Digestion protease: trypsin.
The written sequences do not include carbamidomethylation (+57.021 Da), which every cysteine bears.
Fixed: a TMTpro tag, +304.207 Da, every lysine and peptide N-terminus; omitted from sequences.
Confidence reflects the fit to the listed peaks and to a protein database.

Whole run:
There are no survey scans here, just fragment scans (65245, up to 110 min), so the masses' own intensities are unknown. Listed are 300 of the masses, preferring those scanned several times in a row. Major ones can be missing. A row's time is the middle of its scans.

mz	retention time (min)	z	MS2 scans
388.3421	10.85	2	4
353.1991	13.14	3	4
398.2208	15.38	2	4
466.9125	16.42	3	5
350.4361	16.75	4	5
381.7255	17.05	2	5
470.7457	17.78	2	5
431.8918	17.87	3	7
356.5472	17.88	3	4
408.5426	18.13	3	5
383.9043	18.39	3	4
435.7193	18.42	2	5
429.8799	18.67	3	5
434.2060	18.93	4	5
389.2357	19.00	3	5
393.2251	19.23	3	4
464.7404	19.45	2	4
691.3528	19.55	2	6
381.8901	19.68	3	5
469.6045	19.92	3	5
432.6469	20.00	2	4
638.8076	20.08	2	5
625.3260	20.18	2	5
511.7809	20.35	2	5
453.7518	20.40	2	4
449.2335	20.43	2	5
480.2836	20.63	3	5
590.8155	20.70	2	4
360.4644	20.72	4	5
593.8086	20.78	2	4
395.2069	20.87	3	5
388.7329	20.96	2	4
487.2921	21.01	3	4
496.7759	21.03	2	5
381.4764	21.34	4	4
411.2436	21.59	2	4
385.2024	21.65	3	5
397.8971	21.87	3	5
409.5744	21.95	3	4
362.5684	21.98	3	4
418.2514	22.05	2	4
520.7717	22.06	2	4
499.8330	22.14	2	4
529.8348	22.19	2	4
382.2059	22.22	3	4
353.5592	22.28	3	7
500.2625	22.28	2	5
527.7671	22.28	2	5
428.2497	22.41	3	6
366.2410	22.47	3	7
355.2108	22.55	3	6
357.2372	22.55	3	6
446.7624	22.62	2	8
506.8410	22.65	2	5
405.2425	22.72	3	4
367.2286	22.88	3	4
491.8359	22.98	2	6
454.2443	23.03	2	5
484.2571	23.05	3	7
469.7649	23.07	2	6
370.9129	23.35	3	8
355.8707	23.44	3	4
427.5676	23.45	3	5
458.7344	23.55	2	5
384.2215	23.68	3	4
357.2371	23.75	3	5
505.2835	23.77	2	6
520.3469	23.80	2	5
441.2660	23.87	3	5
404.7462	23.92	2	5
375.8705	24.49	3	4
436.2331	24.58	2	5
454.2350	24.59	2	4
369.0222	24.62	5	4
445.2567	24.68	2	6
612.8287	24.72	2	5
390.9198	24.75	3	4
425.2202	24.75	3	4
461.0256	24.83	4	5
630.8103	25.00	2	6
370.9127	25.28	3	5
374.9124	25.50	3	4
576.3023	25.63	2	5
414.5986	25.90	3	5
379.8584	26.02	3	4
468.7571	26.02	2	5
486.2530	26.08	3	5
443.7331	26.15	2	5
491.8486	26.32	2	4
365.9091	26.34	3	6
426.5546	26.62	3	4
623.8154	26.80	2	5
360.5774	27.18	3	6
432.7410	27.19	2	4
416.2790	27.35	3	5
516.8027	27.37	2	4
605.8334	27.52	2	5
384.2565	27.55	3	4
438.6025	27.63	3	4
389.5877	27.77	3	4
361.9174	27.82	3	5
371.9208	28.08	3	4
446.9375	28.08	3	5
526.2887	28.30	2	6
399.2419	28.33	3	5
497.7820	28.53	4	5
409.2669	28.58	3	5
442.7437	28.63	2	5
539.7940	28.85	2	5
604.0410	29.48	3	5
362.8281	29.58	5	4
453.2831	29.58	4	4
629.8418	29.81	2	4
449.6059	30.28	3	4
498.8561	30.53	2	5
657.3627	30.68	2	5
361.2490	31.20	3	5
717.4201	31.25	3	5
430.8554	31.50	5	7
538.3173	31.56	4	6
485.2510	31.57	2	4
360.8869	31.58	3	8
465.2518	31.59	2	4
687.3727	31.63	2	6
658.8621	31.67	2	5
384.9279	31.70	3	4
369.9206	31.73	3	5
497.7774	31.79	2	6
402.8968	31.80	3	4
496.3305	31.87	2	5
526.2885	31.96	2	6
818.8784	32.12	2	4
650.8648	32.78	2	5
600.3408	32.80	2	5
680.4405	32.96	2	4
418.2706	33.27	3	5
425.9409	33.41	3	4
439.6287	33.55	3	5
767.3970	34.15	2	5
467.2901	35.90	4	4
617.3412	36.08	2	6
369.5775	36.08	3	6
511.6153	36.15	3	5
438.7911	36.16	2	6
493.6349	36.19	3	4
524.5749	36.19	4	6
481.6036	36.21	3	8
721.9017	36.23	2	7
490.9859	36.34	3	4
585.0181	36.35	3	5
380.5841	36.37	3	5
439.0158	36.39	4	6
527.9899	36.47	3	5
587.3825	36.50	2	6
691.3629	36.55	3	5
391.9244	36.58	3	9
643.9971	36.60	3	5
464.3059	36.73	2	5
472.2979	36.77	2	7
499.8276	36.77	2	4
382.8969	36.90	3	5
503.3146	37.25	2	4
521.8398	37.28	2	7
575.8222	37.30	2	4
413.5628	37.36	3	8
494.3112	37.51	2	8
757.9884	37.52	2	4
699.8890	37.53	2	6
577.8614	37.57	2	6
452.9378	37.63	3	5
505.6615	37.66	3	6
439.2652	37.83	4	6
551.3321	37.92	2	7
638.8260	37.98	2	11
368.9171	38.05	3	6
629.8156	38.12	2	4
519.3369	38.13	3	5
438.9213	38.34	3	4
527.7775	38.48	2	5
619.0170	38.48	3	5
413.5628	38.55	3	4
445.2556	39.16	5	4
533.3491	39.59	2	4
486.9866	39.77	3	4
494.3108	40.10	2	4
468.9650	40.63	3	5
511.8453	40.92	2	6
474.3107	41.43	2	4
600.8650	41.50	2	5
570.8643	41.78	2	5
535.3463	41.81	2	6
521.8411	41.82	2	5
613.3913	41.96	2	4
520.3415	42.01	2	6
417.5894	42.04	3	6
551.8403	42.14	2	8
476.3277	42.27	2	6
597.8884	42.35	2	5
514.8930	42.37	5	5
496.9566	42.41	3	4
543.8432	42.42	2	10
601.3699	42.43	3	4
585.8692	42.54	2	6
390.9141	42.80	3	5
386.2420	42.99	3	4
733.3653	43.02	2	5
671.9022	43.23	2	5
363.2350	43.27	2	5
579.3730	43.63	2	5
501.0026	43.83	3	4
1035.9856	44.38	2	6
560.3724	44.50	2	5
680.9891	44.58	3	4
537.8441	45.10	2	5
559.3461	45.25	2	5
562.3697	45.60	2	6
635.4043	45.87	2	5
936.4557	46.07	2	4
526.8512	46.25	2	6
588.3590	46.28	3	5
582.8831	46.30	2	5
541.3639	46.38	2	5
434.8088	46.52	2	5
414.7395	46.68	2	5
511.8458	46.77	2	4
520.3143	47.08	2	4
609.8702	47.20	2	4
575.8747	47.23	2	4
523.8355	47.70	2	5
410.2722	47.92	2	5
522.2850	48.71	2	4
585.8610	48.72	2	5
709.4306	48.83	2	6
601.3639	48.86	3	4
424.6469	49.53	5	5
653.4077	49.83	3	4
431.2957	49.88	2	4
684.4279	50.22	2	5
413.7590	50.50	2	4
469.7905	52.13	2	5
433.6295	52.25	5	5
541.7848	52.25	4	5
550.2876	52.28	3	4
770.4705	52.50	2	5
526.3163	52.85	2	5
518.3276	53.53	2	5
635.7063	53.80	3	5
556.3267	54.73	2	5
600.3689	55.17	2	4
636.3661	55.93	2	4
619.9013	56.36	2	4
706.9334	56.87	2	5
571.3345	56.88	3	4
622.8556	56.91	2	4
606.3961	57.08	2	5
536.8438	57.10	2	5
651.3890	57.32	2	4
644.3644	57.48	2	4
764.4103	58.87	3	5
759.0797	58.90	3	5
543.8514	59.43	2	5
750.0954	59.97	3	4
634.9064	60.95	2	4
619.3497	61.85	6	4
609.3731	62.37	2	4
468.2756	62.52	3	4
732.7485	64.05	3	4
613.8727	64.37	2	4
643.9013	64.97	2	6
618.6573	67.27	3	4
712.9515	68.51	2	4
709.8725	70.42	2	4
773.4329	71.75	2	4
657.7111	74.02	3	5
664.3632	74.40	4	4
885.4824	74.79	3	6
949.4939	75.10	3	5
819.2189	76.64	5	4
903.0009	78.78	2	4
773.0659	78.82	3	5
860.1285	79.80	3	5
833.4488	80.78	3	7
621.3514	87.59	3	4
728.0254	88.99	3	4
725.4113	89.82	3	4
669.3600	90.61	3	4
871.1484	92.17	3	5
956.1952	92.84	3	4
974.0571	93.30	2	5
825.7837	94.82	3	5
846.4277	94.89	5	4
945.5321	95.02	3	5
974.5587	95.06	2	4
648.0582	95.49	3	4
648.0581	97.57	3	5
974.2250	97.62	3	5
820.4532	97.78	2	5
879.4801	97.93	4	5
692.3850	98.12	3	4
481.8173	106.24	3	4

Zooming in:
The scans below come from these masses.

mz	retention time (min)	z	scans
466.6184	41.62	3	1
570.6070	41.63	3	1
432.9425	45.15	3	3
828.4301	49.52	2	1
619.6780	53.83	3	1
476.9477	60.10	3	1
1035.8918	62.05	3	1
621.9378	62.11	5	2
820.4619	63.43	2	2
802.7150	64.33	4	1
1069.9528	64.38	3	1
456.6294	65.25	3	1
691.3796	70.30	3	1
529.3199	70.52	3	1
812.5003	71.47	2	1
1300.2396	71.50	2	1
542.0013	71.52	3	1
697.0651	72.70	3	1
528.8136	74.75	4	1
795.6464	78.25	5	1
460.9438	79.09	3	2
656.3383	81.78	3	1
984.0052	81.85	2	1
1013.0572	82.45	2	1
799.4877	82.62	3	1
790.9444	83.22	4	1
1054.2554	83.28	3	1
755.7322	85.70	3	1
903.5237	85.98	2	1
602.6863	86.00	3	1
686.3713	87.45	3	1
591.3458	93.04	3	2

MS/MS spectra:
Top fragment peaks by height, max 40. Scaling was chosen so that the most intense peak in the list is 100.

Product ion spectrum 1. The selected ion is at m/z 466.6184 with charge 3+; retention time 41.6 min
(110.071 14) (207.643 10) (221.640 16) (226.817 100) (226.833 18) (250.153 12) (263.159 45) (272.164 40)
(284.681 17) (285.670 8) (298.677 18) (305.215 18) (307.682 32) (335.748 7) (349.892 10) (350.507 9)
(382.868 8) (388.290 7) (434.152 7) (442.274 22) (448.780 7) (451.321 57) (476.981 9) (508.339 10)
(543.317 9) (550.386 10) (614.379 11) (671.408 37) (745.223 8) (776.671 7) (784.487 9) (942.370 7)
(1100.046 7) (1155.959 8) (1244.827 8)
Peptide matches:
  HTAIGYK, high
Fragment assignments:
110.071 imm(H)
221.640 b1 2+
263.159 b2-H2O 2+
272.164 b2 2+
298.677 b3-H2O 2+
305.215 tag ion
307.682 b3 2+
442.274 b1
451.321 y1
543.317 b2
614.379 y2
671.408 y3
784.487 y4

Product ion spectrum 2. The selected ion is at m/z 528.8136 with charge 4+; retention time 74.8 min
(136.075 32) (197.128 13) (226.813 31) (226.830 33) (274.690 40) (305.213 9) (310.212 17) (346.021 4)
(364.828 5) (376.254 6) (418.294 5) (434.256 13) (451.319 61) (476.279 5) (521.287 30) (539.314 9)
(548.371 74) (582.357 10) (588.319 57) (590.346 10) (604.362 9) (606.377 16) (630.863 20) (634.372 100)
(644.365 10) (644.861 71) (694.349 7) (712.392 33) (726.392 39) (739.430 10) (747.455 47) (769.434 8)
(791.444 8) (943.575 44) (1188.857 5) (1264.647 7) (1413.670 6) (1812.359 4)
Peptide matches:
  NGVSDRLELYLPK, high
Fragment assignments:
136.075 imm(Y)
274.690 y2 2+
305.213 tag ion
451.319 y1
476.279 b2
548.371 y2
588.319 b8 2+
644.365 b4-H2O
644.861 b9 2+
726.392 b10 2+

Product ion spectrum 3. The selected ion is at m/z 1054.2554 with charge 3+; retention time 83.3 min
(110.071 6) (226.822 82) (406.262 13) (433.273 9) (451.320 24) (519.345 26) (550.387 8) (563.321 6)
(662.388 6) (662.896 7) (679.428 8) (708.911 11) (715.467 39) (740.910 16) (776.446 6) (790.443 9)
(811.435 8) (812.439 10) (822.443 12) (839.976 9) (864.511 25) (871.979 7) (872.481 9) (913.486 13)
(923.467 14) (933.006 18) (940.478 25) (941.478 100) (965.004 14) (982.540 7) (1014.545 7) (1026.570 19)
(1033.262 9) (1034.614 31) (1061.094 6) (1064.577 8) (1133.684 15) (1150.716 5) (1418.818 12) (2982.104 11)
Peptide matches:
  TIPVPM[Oxidation]VVGHEYVGEVVGIGQEVK, high
Fragment assignments:
110.071 imm(H)
406.262 b1
451.320 y1
519.345 b2
550.387 y2
679.428 y3
715.467 b4
740.910 b11 2+
822.443 b12 2+
864.511 y5
871.979 b13 2+
872.481 b13 2+ M+1
965.004 b15 2+
1014.545 b16 2+
1034.614 y7
1133.684 y8
1150.716 b9-CH4SO
1418.818 y11

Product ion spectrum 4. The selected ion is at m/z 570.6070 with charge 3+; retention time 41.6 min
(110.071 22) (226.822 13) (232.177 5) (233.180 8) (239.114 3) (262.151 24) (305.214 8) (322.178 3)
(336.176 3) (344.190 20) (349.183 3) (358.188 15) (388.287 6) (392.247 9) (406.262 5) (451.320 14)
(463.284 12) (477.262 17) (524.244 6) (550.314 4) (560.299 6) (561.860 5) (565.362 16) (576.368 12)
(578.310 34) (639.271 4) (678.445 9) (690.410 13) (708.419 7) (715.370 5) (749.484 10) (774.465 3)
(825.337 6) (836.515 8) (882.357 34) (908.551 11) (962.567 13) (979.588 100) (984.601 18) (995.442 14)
Peptide matches:
  GDTHLGGEDFDSR, high
Fragment assignments:
110.071 imm(H)
262.151 y2
305.214 tag ion
349.183 b4-H2O 2+
358.188 b4 2+
477.262 b2
524.244 y4
550.314 a3
560.299 b3-H2O
578.310 b3
639.271 y5
715.370 b4
825.337 y7
882.357 y8
995.442 y9

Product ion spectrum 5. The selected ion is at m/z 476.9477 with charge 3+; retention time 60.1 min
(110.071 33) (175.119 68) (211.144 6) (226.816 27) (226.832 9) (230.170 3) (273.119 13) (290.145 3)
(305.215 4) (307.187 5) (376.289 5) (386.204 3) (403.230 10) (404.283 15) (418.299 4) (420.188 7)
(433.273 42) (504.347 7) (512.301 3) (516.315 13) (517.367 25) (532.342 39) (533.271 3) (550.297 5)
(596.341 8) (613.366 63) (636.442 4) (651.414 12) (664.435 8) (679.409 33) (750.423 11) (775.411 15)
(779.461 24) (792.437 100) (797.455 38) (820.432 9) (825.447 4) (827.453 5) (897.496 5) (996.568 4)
Peptide matches:
  QVFHPLLDR, high
Fragment assignments:
110.071 imm(H)
175.119 y1
211.144 internal PL
273.119 y2-NH3
290.145 y2
305.215 tag ion
307.187 y5 2+
386.204 y3-NH3
403.230 y3
433.273 b1
504.347 a2
516.315 y4
532.342 b2
596.341 y5-NH3
613.366 y5
651.414 a3
679.409 b3
750.423 y6
897.496 y7
996.568 y8

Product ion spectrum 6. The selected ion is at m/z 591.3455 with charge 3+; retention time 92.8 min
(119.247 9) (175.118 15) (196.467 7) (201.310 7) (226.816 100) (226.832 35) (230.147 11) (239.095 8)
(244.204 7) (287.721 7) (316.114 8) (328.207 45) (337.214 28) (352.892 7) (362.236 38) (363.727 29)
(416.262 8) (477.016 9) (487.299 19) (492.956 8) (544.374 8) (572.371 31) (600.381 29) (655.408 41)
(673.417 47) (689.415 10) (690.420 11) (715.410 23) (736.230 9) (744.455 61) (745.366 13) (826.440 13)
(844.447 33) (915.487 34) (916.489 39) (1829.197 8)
Peptide matches:
  GPITALAEDLAQLR, high
Fragment assignments:
175.118 y1
316.114 internal AED
362.236 b1
416.262 y3
487.299 y4
544.374 a3
572.371 b3
600.381 y5
655.408 b4-H2O
673.417 b4
715.410 y6
744.455 b5
826.440 y7-H2O
844.447 y7
915.487 y8
916.489 y8 M+1

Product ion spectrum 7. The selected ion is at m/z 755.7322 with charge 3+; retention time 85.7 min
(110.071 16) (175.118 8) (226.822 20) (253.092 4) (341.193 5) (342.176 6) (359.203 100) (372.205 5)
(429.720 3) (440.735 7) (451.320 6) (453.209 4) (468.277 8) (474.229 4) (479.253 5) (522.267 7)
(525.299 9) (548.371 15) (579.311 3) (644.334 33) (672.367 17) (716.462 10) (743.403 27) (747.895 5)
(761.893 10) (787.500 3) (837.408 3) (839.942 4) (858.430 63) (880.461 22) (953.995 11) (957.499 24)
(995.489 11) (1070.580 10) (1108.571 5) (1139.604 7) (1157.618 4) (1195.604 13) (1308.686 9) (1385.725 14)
Peptide matches:
  YGFADVLSLDHVGLDPSR, high
Fragment assignments:
110.071 imm(H)
175.118 y1
253.092 internal DH
341.193 y3-H2O
342.176 y3-NH3
359.203 y3
372.205 y7 2+
440.735 y8 2+
453.209 internal SLDH
468.277 b1
474.229 y4
525.299 b2
644.334 y6
672.367 b3
743.403 b4
761.893 b11 2+
839.942 b13 2+
858.430 b5
880.461 y8
953.995 b15 2+
957.499 b6
995.489 y9
1070.580 b7
1108.571 y10
1139.604 b8-H2O
1157.618 b8
1195.604 y11
1308.686 y12
1385.725 b10

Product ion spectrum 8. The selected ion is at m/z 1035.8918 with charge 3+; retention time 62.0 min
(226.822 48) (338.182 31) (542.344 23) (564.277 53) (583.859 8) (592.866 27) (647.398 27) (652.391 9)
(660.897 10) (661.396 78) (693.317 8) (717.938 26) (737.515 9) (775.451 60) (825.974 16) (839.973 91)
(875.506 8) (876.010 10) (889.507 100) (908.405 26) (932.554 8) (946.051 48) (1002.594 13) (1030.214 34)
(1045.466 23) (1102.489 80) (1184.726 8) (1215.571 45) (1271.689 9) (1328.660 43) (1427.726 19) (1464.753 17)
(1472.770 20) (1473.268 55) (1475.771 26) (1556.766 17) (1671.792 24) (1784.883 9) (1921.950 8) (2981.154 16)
Peptide matches:
  KFAQTHIDEVIIGHTNEPEYR, high
Fragment assignments:
338.182 y2
542.344 b4 2+
564.277 y4
583.859 b5-H2O 2+
592.866 b5 2+
652.391 b6-H2O 2+
661.396 b6 2+
693.317 y5
717.938 b7 2+
737.515 b1
775.451 b8 2+
839.973 b9 2+
889.507 b10 2+
908.405 y7
946.051 b11 2+
1002.594 b12 2+
1030.214 p-NH3 3+
1045.466 y8
1102.489 y9
1184.726 b5
1215.571 y10
1271.689 b17 2+
1328.660 y11
1427.726 y12
1556.766 y13
1671.792 y14
1784.883 y15
1921.950 y16

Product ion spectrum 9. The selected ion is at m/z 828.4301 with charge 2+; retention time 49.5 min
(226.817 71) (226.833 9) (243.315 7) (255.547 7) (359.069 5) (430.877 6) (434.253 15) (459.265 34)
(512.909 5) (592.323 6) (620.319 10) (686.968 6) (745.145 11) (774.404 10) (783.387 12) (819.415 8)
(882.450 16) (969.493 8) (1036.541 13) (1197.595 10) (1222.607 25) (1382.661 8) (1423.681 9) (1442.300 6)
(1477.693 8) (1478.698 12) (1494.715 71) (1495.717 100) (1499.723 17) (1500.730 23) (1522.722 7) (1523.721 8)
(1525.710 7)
Peptide matches:
  EGEYVSVEGQVR, high
Fragment assignments:
434.253 b1
459.265 y4
592.323 a3
620.319 b3
774.404 y7
783.387 b4
819.415 p-H2O 2+
882.450 b5
969.493 b6
1036.541 y9
1197.595 b8
1222.607 y11
1382.661 b10

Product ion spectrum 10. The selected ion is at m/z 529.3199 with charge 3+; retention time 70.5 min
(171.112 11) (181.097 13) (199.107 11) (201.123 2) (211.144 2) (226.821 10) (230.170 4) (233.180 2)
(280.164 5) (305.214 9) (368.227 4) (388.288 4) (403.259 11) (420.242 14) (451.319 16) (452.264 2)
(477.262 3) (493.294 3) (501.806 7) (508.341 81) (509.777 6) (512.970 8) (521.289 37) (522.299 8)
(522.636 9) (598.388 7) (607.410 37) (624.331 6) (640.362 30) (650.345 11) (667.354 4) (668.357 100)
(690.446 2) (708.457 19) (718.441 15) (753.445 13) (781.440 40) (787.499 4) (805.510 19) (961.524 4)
Peptide matches:
  DTFIPTVGK, high
Fragment assignments:
171.112 internal PT-CO
181.097 internal PT-H2O
199.107 internal PT
201.123 internal TV
211.144 internal IP
305.214 tag ion
403.259 y5 2+
420.242 b1
451.319 y1
493.294 a2
508.341 y2
521.289 b2
607.410 y3
640.362 a3
650.345 b3-H2O
668.357 b3
690.446 y4-H2O
708.457 y4
753.445 a4
781.440 b4
787.499 y5-H2O
805.510 y5
961.524 b6-H2O

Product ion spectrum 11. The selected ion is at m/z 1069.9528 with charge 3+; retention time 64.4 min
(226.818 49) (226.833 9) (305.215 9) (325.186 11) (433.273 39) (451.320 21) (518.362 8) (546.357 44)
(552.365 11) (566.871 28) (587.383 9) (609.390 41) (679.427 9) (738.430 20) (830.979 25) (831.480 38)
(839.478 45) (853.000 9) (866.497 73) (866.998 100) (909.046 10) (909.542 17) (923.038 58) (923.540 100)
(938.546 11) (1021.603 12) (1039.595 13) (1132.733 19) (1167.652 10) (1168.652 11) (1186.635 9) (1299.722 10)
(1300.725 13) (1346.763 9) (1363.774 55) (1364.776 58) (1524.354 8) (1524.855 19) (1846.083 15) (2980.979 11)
Peptide matches:
  QLPGKPQSSEAIPVQTVTEGTK, high
Fragment assignments:
305.215 tag ion
325.186 internal PVQ
433.273 b1
451.320 y1
518.362 a2
546.357 b2
552.365 y2
566.871 b5 2+
587.383 internal PGK
609.390 y3
679.427 b7 2+
738.430 y4
830.979 b10 2+
831.480 b10 2+ M+1
839.478 y5
866.497 b11 2+
866.998 b11 2+ M+1
923.038 b12 2+
923.540 b12 2+ M+1
938.546 y6
1039.595 y7
1132.733 b5
1167.652 y8
1168.652 y8 M+1
1363.774 y10
1364.776 y10 M+1

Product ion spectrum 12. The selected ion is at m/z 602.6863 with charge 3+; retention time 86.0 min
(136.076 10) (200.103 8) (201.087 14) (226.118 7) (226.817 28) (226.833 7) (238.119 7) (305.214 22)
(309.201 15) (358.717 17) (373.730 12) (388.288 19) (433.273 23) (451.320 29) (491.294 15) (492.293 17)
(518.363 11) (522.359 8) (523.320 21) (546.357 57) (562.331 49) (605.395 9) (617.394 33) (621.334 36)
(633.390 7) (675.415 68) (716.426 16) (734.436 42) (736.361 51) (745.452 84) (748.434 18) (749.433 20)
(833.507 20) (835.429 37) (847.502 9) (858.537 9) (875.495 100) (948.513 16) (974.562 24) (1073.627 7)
Peptide matches:
  AGIAQILVN[Deamidated]EGFIR, high
Fragment assignments:
305.214 tag ion
433.273 b2
492.293 y4
518.363 a3
546.357 b3
617.394 b4
621.334 y5
736.361 y6
745.452 b5
835.429 y7
858.537 b6
948.513 y8

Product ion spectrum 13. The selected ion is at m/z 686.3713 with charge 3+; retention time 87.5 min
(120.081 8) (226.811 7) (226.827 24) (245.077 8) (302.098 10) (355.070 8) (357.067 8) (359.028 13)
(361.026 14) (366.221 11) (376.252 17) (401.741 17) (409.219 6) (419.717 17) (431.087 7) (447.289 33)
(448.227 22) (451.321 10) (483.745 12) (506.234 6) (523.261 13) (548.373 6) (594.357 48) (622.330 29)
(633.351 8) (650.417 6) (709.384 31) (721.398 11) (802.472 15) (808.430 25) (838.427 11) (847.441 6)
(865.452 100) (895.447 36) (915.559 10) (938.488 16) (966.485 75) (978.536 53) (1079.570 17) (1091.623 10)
Peptide matches:
  AAFN[Deamidated]EGAILGSVVNFSR, high
Fragment assignments:
120.081 imm(F)
245.077 internal N[Deamidated]E
302.098 internal N[Deamidated]EG
376.252 b1
409.219 y3
447.289 b2
506.234 y4-NH3
523.261 y4
594.357 b3
622.330 y5
709.384 b4
721.398 y6
808.430 y7
838.427 b5
847.441 y8-H2O
865.452 y8
895.447 b6
938.488 a7
966.485 b7
978.536 y9
1079.570 b8
1091.623 y10

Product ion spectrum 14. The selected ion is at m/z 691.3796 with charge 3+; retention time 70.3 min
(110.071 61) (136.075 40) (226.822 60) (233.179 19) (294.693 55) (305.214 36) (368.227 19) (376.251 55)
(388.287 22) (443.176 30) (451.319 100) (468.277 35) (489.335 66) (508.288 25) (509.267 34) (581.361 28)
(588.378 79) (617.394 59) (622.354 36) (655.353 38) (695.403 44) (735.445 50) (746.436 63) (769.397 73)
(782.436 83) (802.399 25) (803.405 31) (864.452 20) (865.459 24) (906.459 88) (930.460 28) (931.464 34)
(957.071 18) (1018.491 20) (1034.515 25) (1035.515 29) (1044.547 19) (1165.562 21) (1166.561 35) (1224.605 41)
Peptide matches:
  YLNSPETDIFHK, high
Fragment assignments:
110.071 imm(H)
136.075 imm(Y)
294.693 y2 2+
305.214 tag ion
368.227 y3 2+
443.176 internal PETD
451.319 y1
468.277 b1
581.361 b2
588.378 y2
695.403 b3
735.445 y3
782.436 b4
802.399 b11-H2O 2+
1224.605 b8
Likely interfering peptide: ALQECMQHNFSVFR/3 at m/z 691.01, with b2 489.335, y4 508.288, b3 617.394, y5 655.353, b4 746.436, y6 769.397, y7 906.459, y8 1034.515, b7 1165.562

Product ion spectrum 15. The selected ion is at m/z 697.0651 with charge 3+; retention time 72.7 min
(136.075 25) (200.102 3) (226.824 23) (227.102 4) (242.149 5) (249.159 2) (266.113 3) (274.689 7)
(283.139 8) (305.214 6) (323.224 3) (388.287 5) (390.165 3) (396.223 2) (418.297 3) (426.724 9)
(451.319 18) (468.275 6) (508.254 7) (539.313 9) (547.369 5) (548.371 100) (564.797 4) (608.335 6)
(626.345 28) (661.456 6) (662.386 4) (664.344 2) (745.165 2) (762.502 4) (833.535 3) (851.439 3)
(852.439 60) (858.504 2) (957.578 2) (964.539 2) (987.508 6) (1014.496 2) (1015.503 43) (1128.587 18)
Peptide matches:
  YASPEYIQATLPK, high
Fragment assignments:
136.075 imm(Y)
200.102 internal QA
227.102 internal PE
242.149 internal IQ
274.689 y2 2+
305.214 tag ion
390.165 internal PEY
451.319 y1
468.275 b1
539.313 b2
548.371 y2
608.335 b3-H2O
626.345 b3
661.456 y3
762.502 y4
833.535 y5
852.439 b5
987.508 a6
1015.503 b6
1128.587 b7

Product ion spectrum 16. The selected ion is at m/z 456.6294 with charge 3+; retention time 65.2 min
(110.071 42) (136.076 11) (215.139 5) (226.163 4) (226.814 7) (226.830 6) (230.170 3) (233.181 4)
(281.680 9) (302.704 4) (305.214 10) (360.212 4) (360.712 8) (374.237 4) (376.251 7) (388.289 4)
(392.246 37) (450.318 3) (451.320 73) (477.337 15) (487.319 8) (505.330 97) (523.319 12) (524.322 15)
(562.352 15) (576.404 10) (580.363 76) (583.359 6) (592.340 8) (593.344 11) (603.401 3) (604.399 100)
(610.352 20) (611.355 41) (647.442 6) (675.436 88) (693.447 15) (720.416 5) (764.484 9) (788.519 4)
Peptide matches:
  SIVALEK, high
Fragment assignments:
226.163 y1 2+
281.680 y2-H2O 2+
305.214 tag ion
392.246 b1
451.320 y1
477.337 a2
487.319 b2-H2O
505.330 b2
562.352 y2-H2O
576.404 a3
580.363 y2
604.399 b3
647.442 a4
675.436 b4
693.447 y3
764.484 y4
788.519 b5

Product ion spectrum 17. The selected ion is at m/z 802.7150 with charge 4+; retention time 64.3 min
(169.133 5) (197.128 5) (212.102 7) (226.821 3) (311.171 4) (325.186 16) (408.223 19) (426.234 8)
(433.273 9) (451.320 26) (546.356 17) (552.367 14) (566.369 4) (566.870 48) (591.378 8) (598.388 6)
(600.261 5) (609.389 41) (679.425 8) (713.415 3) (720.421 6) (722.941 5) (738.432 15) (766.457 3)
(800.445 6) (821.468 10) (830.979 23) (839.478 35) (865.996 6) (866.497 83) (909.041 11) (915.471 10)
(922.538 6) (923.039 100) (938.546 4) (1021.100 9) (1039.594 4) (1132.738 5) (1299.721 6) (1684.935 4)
The same neutral mass as scan 11, at another charge and at about the same time. Shared peaks include scan 11's b12 2+, y1, y2, y3, y4, y5, y6 and y7.
Peptide matches:
  QLPGKPQSSEAIPVQTVTEGTK, high
Fragment assignments:
169.133 internal PV-CO
197.128 internal PV
325.186 internal PVQ
426.234 internal PVQT
433.273 b1
451.320 y1
546.356 b2
552.367 y2
566.870 b5 2+
591.378 y3-H2O
600.261 internal PQSSEA
609.389 y3
679.425 b7 2+
720.421 y4-H2O
722.941 b8 2+
738.432 y4
766.457 b9 2+
821.468 y5-H2O
830.979 b10 2+
839.478 y5
866.497 b11 2+
923.039 b12 2+
938.546 y6
1021.100 b14 2+
1039.594 y7
1132.738 b5

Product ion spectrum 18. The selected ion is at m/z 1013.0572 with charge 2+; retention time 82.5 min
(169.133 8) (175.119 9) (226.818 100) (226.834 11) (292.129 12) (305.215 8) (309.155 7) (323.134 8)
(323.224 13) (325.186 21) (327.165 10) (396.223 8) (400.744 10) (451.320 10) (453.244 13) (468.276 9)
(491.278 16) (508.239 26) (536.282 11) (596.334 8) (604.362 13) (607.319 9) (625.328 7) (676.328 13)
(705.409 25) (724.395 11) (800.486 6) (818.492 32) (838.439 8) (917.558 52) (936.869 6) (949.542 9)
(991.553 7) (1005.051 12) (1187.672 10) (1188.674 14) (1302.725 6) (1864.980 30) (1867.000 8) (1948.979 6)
Peptide matches:
  YQQNPVTGGLIFIDR, fairly high
Fragment assignments:
175.119 y1
305.215 tag ion
468.276 b1
596.334 b2
724.395 b3
838.439 b4
991.553 y9
1187.672 y11
1188.674 y11 M+1

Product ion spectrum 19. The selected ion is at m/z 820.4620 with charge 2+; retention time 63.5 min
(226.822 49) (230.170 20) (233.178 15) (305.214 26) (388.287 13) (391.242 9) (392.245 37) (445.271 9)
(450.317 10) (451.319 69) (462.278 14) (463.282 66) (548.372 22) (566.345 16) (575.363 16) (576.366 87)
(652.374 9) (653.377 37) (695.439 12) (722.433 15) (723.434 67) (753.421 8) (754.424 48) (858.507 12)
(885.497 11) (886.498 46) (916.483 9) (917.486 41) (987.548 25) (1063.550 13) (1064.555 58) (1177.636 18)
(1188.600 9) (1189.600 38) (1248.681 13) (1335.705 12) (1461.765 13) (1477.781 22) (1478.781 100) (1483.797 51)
Peptide matches:
  SAIFYTSDK, high
Fragment assignments:
305.214 tag ion
392.245 b1
445.271 b2-H2O
451.319 y1
463.282 b2
548.372 a3
566.345 y2
576.366 b3
653.377 y3
695.439 a4
723.434 b4
754.424 y4
858.507 a5
886.498 b5
917.486 y5
987.548 b6
1064.555 y6
1177.636 y7
1189.600 b8
1248.681 y8

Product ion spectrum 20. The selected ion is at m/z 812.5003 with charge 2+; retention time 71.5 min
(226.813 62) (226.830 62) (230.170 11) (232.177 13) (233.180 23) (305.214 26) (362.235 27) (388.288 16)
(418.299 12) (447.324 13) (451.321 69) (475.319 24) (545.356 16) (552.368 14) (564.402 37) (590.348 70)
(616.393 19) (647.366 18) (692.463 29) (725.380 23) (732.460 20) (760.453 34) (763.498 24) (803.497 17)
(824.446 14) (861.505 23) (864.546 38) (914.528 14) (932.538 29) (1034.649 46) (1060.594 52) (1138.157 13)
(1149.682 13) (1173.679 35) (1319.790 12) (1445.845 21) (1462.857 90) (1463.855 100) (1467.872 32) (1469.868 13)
Peptide matches:
  GIDGLTAQLK, high
Fragment assignments:
305.214 tag ion
362.235 b1
447.324 a2
451.321 y1
475.319 b2
564.402 y2
590.348 b3
647.366 b4
692.463 y3
732.460 a5
760.453 b5
763.498 y4
803.497 p-H2O 2+
861.505 b6
864.546 y5
914.528 b7-H2O
932.538 b7
1034.649 y7
1060.594 b8
1149.682 y8
1173.679 b9

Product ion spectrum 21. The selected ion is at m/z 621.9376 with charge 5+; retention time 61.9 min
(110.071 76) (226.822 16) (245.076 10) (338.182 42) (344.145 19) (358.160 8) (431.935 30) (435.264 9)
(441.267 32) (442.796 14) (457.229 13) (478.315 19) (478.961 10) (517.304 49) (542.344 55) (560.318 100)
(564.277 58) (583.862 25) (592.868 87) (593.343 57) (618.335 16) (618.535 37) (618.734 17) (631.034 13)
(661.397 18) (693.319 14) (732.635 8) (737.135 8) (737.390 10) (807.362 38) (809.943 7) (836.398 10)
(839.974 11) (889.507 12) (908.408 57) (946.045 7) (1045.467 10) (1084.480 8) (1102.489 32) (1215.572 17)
The same neutral mass as scan 8, at another charge and at about the same time. Shared peaks include that scan's b11 2+, y2, y4, y5, y7, y8, y9 and y10.
Peptide matches:
  KFAQTHIDEVIIGHTNEPEYR, high
Fragment assignments:
110.071 imm(H)
245.076 internal DE
338.182 y2
344.145 internal DEV
358.160 internal IDE
441.267 b6 3+
442.796 b2 2+
457.229 internal IDEV
478.315 b3 2+
478.961 b7 3+
517.304 b8 3+
542.344 b4 2+
560.318 b9 3+
564.277 y4
583.862 b5-H2O 2+
592.868 b5 2+
593.343 b10 3+
618.335 p-H2O 5+
618.535 p-NH3 5+
618.734 p-NH3 5+ M+1
631.034 b11 3+
661.397 b6 2+
693.319 y5
807.362 y6
836.398 y14 2+
839.974 b9 2+
889.507 b10 2+
908.408 y7
946.045 b11 2+
1045.467 y8
1084.480 y9-H2O
1102.489 y9
1215.572 y10

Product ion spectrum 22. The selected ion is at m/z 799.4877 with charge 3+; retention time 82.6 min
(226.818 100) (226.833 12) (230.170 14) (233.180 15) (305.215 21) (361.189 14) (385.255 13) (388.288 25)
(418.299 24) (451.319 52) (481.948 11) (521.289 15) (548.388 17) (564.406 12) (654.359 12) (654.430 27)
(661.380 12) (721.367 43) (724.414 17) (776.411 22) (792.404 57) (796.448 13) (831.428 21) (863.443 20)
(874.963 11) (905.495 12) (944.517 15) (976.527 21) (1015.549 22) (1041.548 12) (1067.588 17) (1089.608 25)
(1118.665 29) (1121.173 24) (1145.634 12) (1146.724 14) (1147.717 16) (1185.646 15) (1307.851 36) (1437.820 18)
Peptide matches:
  ENLDSLIPDKLVK, high
Fragment assignments:
305.215 tag ion
451.319 y1
548.388 y4 2+
654.430 y6 2+
661.380 b3
776.411 b4
863.443 b5
976.527 b6
1089.608 b7
1307.851 y6
Likely interfering peptide: TDAEALTSLKDQQAVAIQMHFLR/4 at m/z 799.44, with b2 521.289, b4 721.367, b5 792.404, y6 831.428, y7 944.517, y8 1015.549, y10 1185.646

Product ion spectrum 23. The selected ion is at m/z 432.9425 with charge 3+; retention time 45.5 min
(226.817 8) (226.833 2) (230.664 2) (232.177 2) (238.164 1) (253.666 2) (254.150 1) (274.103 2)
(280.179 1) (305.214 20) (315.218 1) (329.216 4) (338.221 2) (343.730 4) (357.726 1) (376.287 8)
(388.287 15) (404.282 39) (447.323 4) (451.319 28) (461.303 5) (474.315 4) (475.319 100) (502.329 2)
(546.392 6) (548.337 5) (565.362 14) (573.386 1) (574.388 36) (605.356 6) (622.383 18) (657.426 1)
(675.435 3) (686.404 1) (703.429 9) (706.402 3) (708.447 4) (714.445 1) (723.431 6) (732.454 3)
Peptide matches:
  VAVTGNK, high
Fragment assignments:
305.214 tag ion
376.287 a1
404.282 b1
447.323 a2
451.319 y1
475.319 b2
546.392 a3
548.337 y2-NH3
565.362 y2
574.388 b3
605.356 y3-NH3
622.383 y3
657.426 b4-H2O
675.435 b4
706.402 y4-NH3
714.445 b5-H2O
723.431 y4
732.454 b5

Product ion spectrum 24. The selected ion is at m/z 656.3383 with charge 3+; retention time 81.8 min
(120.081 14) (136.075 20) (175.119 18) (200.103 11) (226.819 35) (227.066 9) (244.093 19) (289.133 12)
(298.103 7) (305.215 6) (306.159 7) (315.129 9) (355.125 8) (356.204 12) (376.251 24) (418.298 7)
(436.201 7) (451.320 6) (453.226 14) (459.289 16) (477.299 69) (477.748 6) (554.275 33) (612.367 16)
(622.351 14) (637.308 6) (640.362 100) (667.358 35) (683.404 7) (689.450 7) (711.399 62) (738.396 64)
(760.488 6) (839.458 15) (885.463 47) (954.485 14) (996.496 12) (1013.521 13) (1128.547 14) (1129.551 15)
Peptide matches:
  ATYAQDQFAITFMR, high
Fragment assignments:
120.081 imm(F)
136.075 imm(Y)
175.119 y1
200.103 internal AQ
244.093 internal QD
289.133 y2-NH3
305.215 tag ion
306.159 y2
315.129 internal AQD
376.251 b1
436.201 y3-NH3
453.226 y3
459.289 b2-H2O
477.299 b2
554.275 y4
612.367 a3
622.351 b3-H2O
640.362 b3
667.358 y5
683.404 a4
711.399 b4
738.396 y6
839.458 b5
885.463 y7
954.485 b6
996.496 y8-NH3
1013.521 y8
1128.547 y9
1129.551 y9 M+1

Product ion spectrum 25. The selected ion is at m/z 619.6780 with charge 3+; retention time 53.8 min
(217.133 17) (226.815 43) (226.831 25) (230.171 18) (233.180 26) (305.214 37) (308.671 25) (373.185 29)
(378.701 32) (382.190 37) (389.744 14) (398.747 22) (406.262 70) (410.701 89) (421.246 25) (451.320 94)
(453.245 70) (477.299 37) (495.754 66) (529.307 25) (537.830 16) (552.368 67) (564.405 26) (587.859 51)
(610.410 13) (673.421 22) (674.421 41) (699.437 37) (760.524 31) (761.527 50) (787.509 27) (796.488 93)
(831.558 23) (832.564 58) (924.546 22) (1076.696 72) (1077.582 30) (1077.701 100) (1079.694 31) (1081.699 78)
Peptide matches:
  SHSM[Oxidation]GIGAPFTK, high
Fragment assignments:
305.214 tag ion
308.671 b3 2+
373.185 b4-H2O 2+
382.190 b4 2+
389.744 y4-H2O 2+
398.747 y4 2+
410.701 b5 2+
451.320 y1
495.754 b7 2+
529.307 b2
552.368 y2
699.437 y3
796.488 y4
924.546 y6

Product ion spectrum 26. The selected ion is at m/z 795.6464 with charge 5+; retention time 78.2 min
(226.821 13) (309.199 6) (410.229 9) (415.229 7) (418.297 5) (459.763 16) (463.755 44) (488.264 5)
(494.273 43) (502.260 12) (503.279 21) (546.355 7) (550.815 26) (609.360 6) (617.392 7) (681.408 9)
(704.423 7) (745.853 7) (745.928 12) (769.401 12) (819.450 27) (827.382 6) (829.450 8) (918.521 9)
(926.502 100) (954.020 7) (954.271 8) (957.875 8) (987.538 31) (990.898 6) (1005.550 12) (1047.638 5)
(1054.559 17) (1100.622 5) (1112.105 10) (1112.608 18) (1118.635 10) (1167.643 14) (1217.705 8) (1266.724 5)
Peptide matches:
  AEYTPHVDTGDYIIVLNADKVAVTGNKR selected as M+2, low
Fragment assignments:
502.260 b6 2+
745.853 b11 2+
769.401 b4
827.382 b12 2+

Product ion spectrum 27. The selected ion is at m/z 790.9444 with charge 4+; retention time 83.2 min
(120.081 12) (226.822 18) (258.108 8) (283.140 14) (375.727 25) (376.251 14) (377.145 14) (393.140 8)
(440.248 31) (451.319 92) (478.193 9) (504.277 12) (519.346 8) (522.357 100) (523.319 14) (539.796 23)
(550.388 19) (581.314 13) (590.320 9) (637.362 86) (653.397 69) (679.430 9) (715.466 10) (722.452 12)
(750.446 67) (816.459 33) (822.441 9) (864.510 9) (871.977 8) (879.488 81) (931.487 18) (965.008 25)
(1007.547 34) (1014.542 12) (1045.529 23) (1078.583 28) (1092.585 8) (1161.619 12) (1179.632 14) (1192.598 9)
Same neutral mass as scan 3, in a different charge state and at about the same time. Recurring here: scan 3's b12 2+, b13 2+, b15 2+, b16 2+, y1, y2, y3 and y5.
Peptide matches:
  TIPVPM[Oxidation]VVGHEYVGEVVGIGQEVK, fairly high
Fragment assignments:
451.319 y1
519.346 b2
550.388 y2
679.430 y3
715.466 b4
750.446 y12-H2O 2+
822.441 b12 2+
864.510 y5
871.977 b13 2+
965.008 b15 2+
1014.542 b16 2+
1092.585 b18 2+
Likely interfering peptide: AFNIEQATFNDYMAK/3 at m/z 791.08, with y2 522.357, b2 523.319, b3 637.362, y3 653.397, y4 816.459, b5 879.488, y5 931.487, b6 1007.547, y6 1045.529, b7 1078.583, b8 1179.632, y7 1192.598

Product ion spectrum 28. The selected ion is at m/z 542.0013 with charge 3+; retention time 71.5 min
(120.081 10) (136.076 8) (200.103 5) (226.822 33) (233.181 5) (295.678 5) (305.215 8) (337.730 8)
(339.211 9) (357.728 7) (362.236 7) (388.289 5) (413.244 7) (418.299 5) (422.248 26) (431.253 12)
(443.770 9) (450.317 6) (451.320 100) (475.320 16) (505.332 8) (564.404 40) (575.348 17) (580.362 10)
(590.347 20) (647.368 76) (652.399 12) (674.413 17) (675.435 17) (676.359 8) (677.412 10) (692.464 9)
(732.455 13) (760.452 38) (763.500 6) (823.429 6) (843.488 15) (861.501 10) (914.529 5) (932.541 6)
The same neutral mass as scan 20, at another charge and at about the same time. Shared peaks include scan 20's b4, b5, b6, b7, y1, y2, y3 and y4.
Peptide matches:
  GIDGLTAQLK, high
Fragment assignments:
200.103 internal AQ
305.215 tag ion
362.236 b1
451.320 y1
475.320 b2
564.404 y2
575.348 y8 2+
590.347 b3
647.368 b4
675.435 y3-NH3
692.464 y3
732.455 a5
760.452 b5
763.500 y4
843.488 b6-H2O
861.501 b6
914.529 b7-H2O
932.541 b7

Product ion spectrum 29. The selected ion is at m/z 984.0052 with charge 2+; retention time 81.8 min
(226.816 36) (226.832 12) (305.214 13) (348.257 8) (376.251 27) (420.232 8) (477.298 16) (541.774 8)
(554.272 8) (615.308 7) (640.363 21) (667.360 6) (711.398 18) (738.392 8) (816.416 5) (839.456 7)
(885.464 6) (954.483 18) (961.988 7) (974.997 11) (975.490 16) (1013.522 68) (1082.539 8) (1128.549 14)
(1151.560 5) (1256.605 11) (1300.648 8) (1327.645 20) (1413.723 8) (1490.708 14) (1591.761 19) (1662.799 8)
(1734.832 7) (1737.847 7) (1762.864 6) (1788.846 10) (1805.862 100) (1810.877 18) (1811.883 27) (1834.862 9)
Same neutral mass as scan 24, at another charge and at about the same time. Shared peaks include that scan's b5, b6, y4, y5, y6, y7, y8 and y9.
Peptide matches:
  ATYAQDQFAITFMR, high
Fragment assignments:
305.214 tag ion
348.257 a1
376.251 b1
477.298 b2
554.272 y4
640.363 b3
667.360 y5
711.398 b4
738.392 y6
839.456 b5
885.464 y7
954.483 b6
974.997 p-H2O 2+
975.490 p-NH3 2+
1013.522 y8
1082.539 b7
1128.549 y9
1256.605 y10
1300.648 b9
1327.645 y11
1413.723 b10
1490.708 y12
1591.761 y13

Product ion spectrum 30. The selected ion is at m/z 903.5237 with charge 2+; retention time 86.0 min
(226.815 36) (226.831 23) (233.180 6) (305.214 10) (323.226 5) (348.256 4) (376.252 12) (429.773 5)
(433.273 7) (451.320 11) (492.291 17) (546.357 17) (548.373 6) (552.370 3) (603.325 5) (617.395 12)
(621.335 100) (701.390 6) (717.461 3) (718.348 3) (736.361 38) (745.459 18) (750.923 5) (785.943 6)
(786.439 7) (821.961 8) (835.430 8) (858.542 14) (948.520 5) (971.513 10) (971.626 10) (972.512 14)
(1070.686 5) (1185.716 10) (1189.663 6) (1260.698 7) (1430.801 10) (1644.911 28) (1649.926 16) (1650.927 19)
The same neutral mass as scan 12, in a different charge state and at about the same time. Shared peaks include that scan's b4, b5, b6, y4, y5, y6, y7 and y8.
Peptide matches:
  AGIAQILVN[Deamidated]EGFIR, high
Fragment assignments:
305.214 tag ion
348.256 a1
376.252 b1
433.273 b2
492.291 y4
546.357 b3
603.325 y5-H2O
617.395 b4
621.335 y5
717.461 a5
718.348 y6-H2O
736.361 y6
745.459 b5
835.430 y7
858.542 b6
948.520 y8
971.626 b7
1070.686 b8
1185.716 b9
1189.663 y10
1260.698 y11
1430.801 y13

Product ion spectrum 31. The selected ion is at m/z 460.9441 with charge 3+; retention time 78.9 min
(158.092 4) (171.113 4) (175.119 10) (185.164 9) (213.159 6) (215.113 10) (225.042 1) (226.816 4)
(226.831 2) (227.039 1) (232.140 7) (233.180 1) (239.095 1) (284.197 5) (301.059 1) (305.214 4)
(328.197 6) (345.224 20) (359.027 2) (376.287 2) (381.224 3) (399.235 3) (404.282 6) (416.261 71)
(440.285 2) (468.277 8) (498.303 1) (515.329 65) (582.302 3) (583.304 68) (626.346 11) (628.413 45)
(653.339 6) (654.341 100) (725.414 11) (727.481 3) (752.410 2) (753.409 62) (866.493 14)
Peptide matches:
  YDAVLVAIGR, high
Fragment assignments:
158.092 y1-NH3
171.113 internal AV
175.119 y1
185.164 internal VL-CO
213.159 internal VL
215.113 y2-NH3
232.140 y2
284.197 internal AVL
305.214 tag ion
328.197 y3-NH3
345.224 y3
399.235 y4-NH3
416.261 y4
440.285 a1
468.277 b1
498.303 y5-NH3
515.329 y5
583.304 b2
626.346 a3
628.413 y6
654.341 b3
725.414 a4
727.481 y7
753.409 b4
866.493 b5

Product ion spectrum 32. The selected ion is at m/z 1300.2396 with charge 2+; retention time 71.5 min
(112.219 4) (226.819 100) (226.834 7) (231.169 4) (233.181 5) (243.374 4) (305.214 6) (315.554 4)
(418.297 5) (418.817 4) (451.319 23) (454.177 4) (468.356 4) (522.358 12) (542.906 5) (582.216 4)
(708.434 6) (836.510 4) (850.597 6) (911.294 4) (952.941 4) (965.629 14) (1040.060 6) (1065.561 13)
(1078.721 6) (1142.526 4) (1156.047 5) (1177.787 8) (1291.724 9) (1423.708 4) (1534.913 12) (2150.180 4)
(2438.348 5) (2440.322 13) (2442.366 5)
Peptide matches:
  LKDLVNQDGGENWAK, high
Fragment assignments:
305.214 tag ion
418.297 b1
451.319 y1
522.358 y2
708.434 y3
850.597 b2
965.629 b3
1065.561 y7
1078.721 b4
1177.787 b5
1291.724 p-NH3 2+
1534.913 b8

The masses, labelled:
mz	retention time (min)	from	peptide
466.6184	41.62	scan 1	HTAIGYK
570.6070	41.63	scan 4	GDTHLGGEDFDSR
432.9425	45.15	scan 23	VAVTGNK
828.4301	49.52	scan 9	EGEYVSVEGQVR
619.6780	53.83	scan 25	SHSM[Oxidation]GIGAPFTK
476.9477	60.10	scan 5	QVFHPLLDR
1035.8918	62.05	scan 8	KFAQTHIDEVIIGHTNEPEYR
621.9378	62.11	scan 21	KFAQTHIDEVIIGHTNEPEYR
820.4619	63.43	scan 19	SAIFYTSDK
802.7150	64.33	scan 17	QLPGKPQSSEAIPVQTVTEGTK
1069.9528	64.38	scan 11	QLPGKPQSSEAIPVQTVTEGTK
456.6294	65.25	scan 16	SIVALEK
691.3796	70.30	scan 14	YLNSPETDIFHK
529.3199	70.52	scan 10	DTFIPTVGK
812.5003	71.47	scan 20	GIDGLTAQLK
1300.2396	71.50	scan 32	LKDLVNQDGGENWAK
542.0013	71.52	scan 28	GIDGLTAQLK
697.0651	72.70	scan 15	YASPEYIQATLPK
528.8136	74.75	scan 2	NGVSDRLELYLPK
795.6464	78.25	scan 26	AEYTPHVDTGDYIIVLNADKVAVTGNKR selected as M+2 (uncertain)
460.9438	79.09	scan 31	YDAVLVAIGR
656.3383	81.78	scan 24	ATYAQDQFAITFMR
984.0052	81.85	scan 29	ATYAQDQFAITFMR
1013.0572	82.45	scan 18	YQQNPVTGGLIFIDR
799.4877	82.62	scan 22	ENLDSLIPDKLVK
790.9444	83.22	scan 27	TIPVPM[Oxidation]VVGHEYVGEVVGIGQEVK
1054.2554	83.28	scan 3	TIPVPM[Oxidation]VVGHEYVGEVVGIGQEVK
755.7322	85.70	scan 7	YGFADVLSLDHVGLDPSR
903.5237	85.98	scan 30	AGIAQILVN[Deamidated]EGFIR
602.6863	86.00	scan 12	AGIAQILVN[Deamidated]EGFIR
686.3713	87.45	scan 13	AAFN[Deamidated]EGAILGSVVNFSR
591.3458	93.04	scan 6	GPITALAEDLAQLR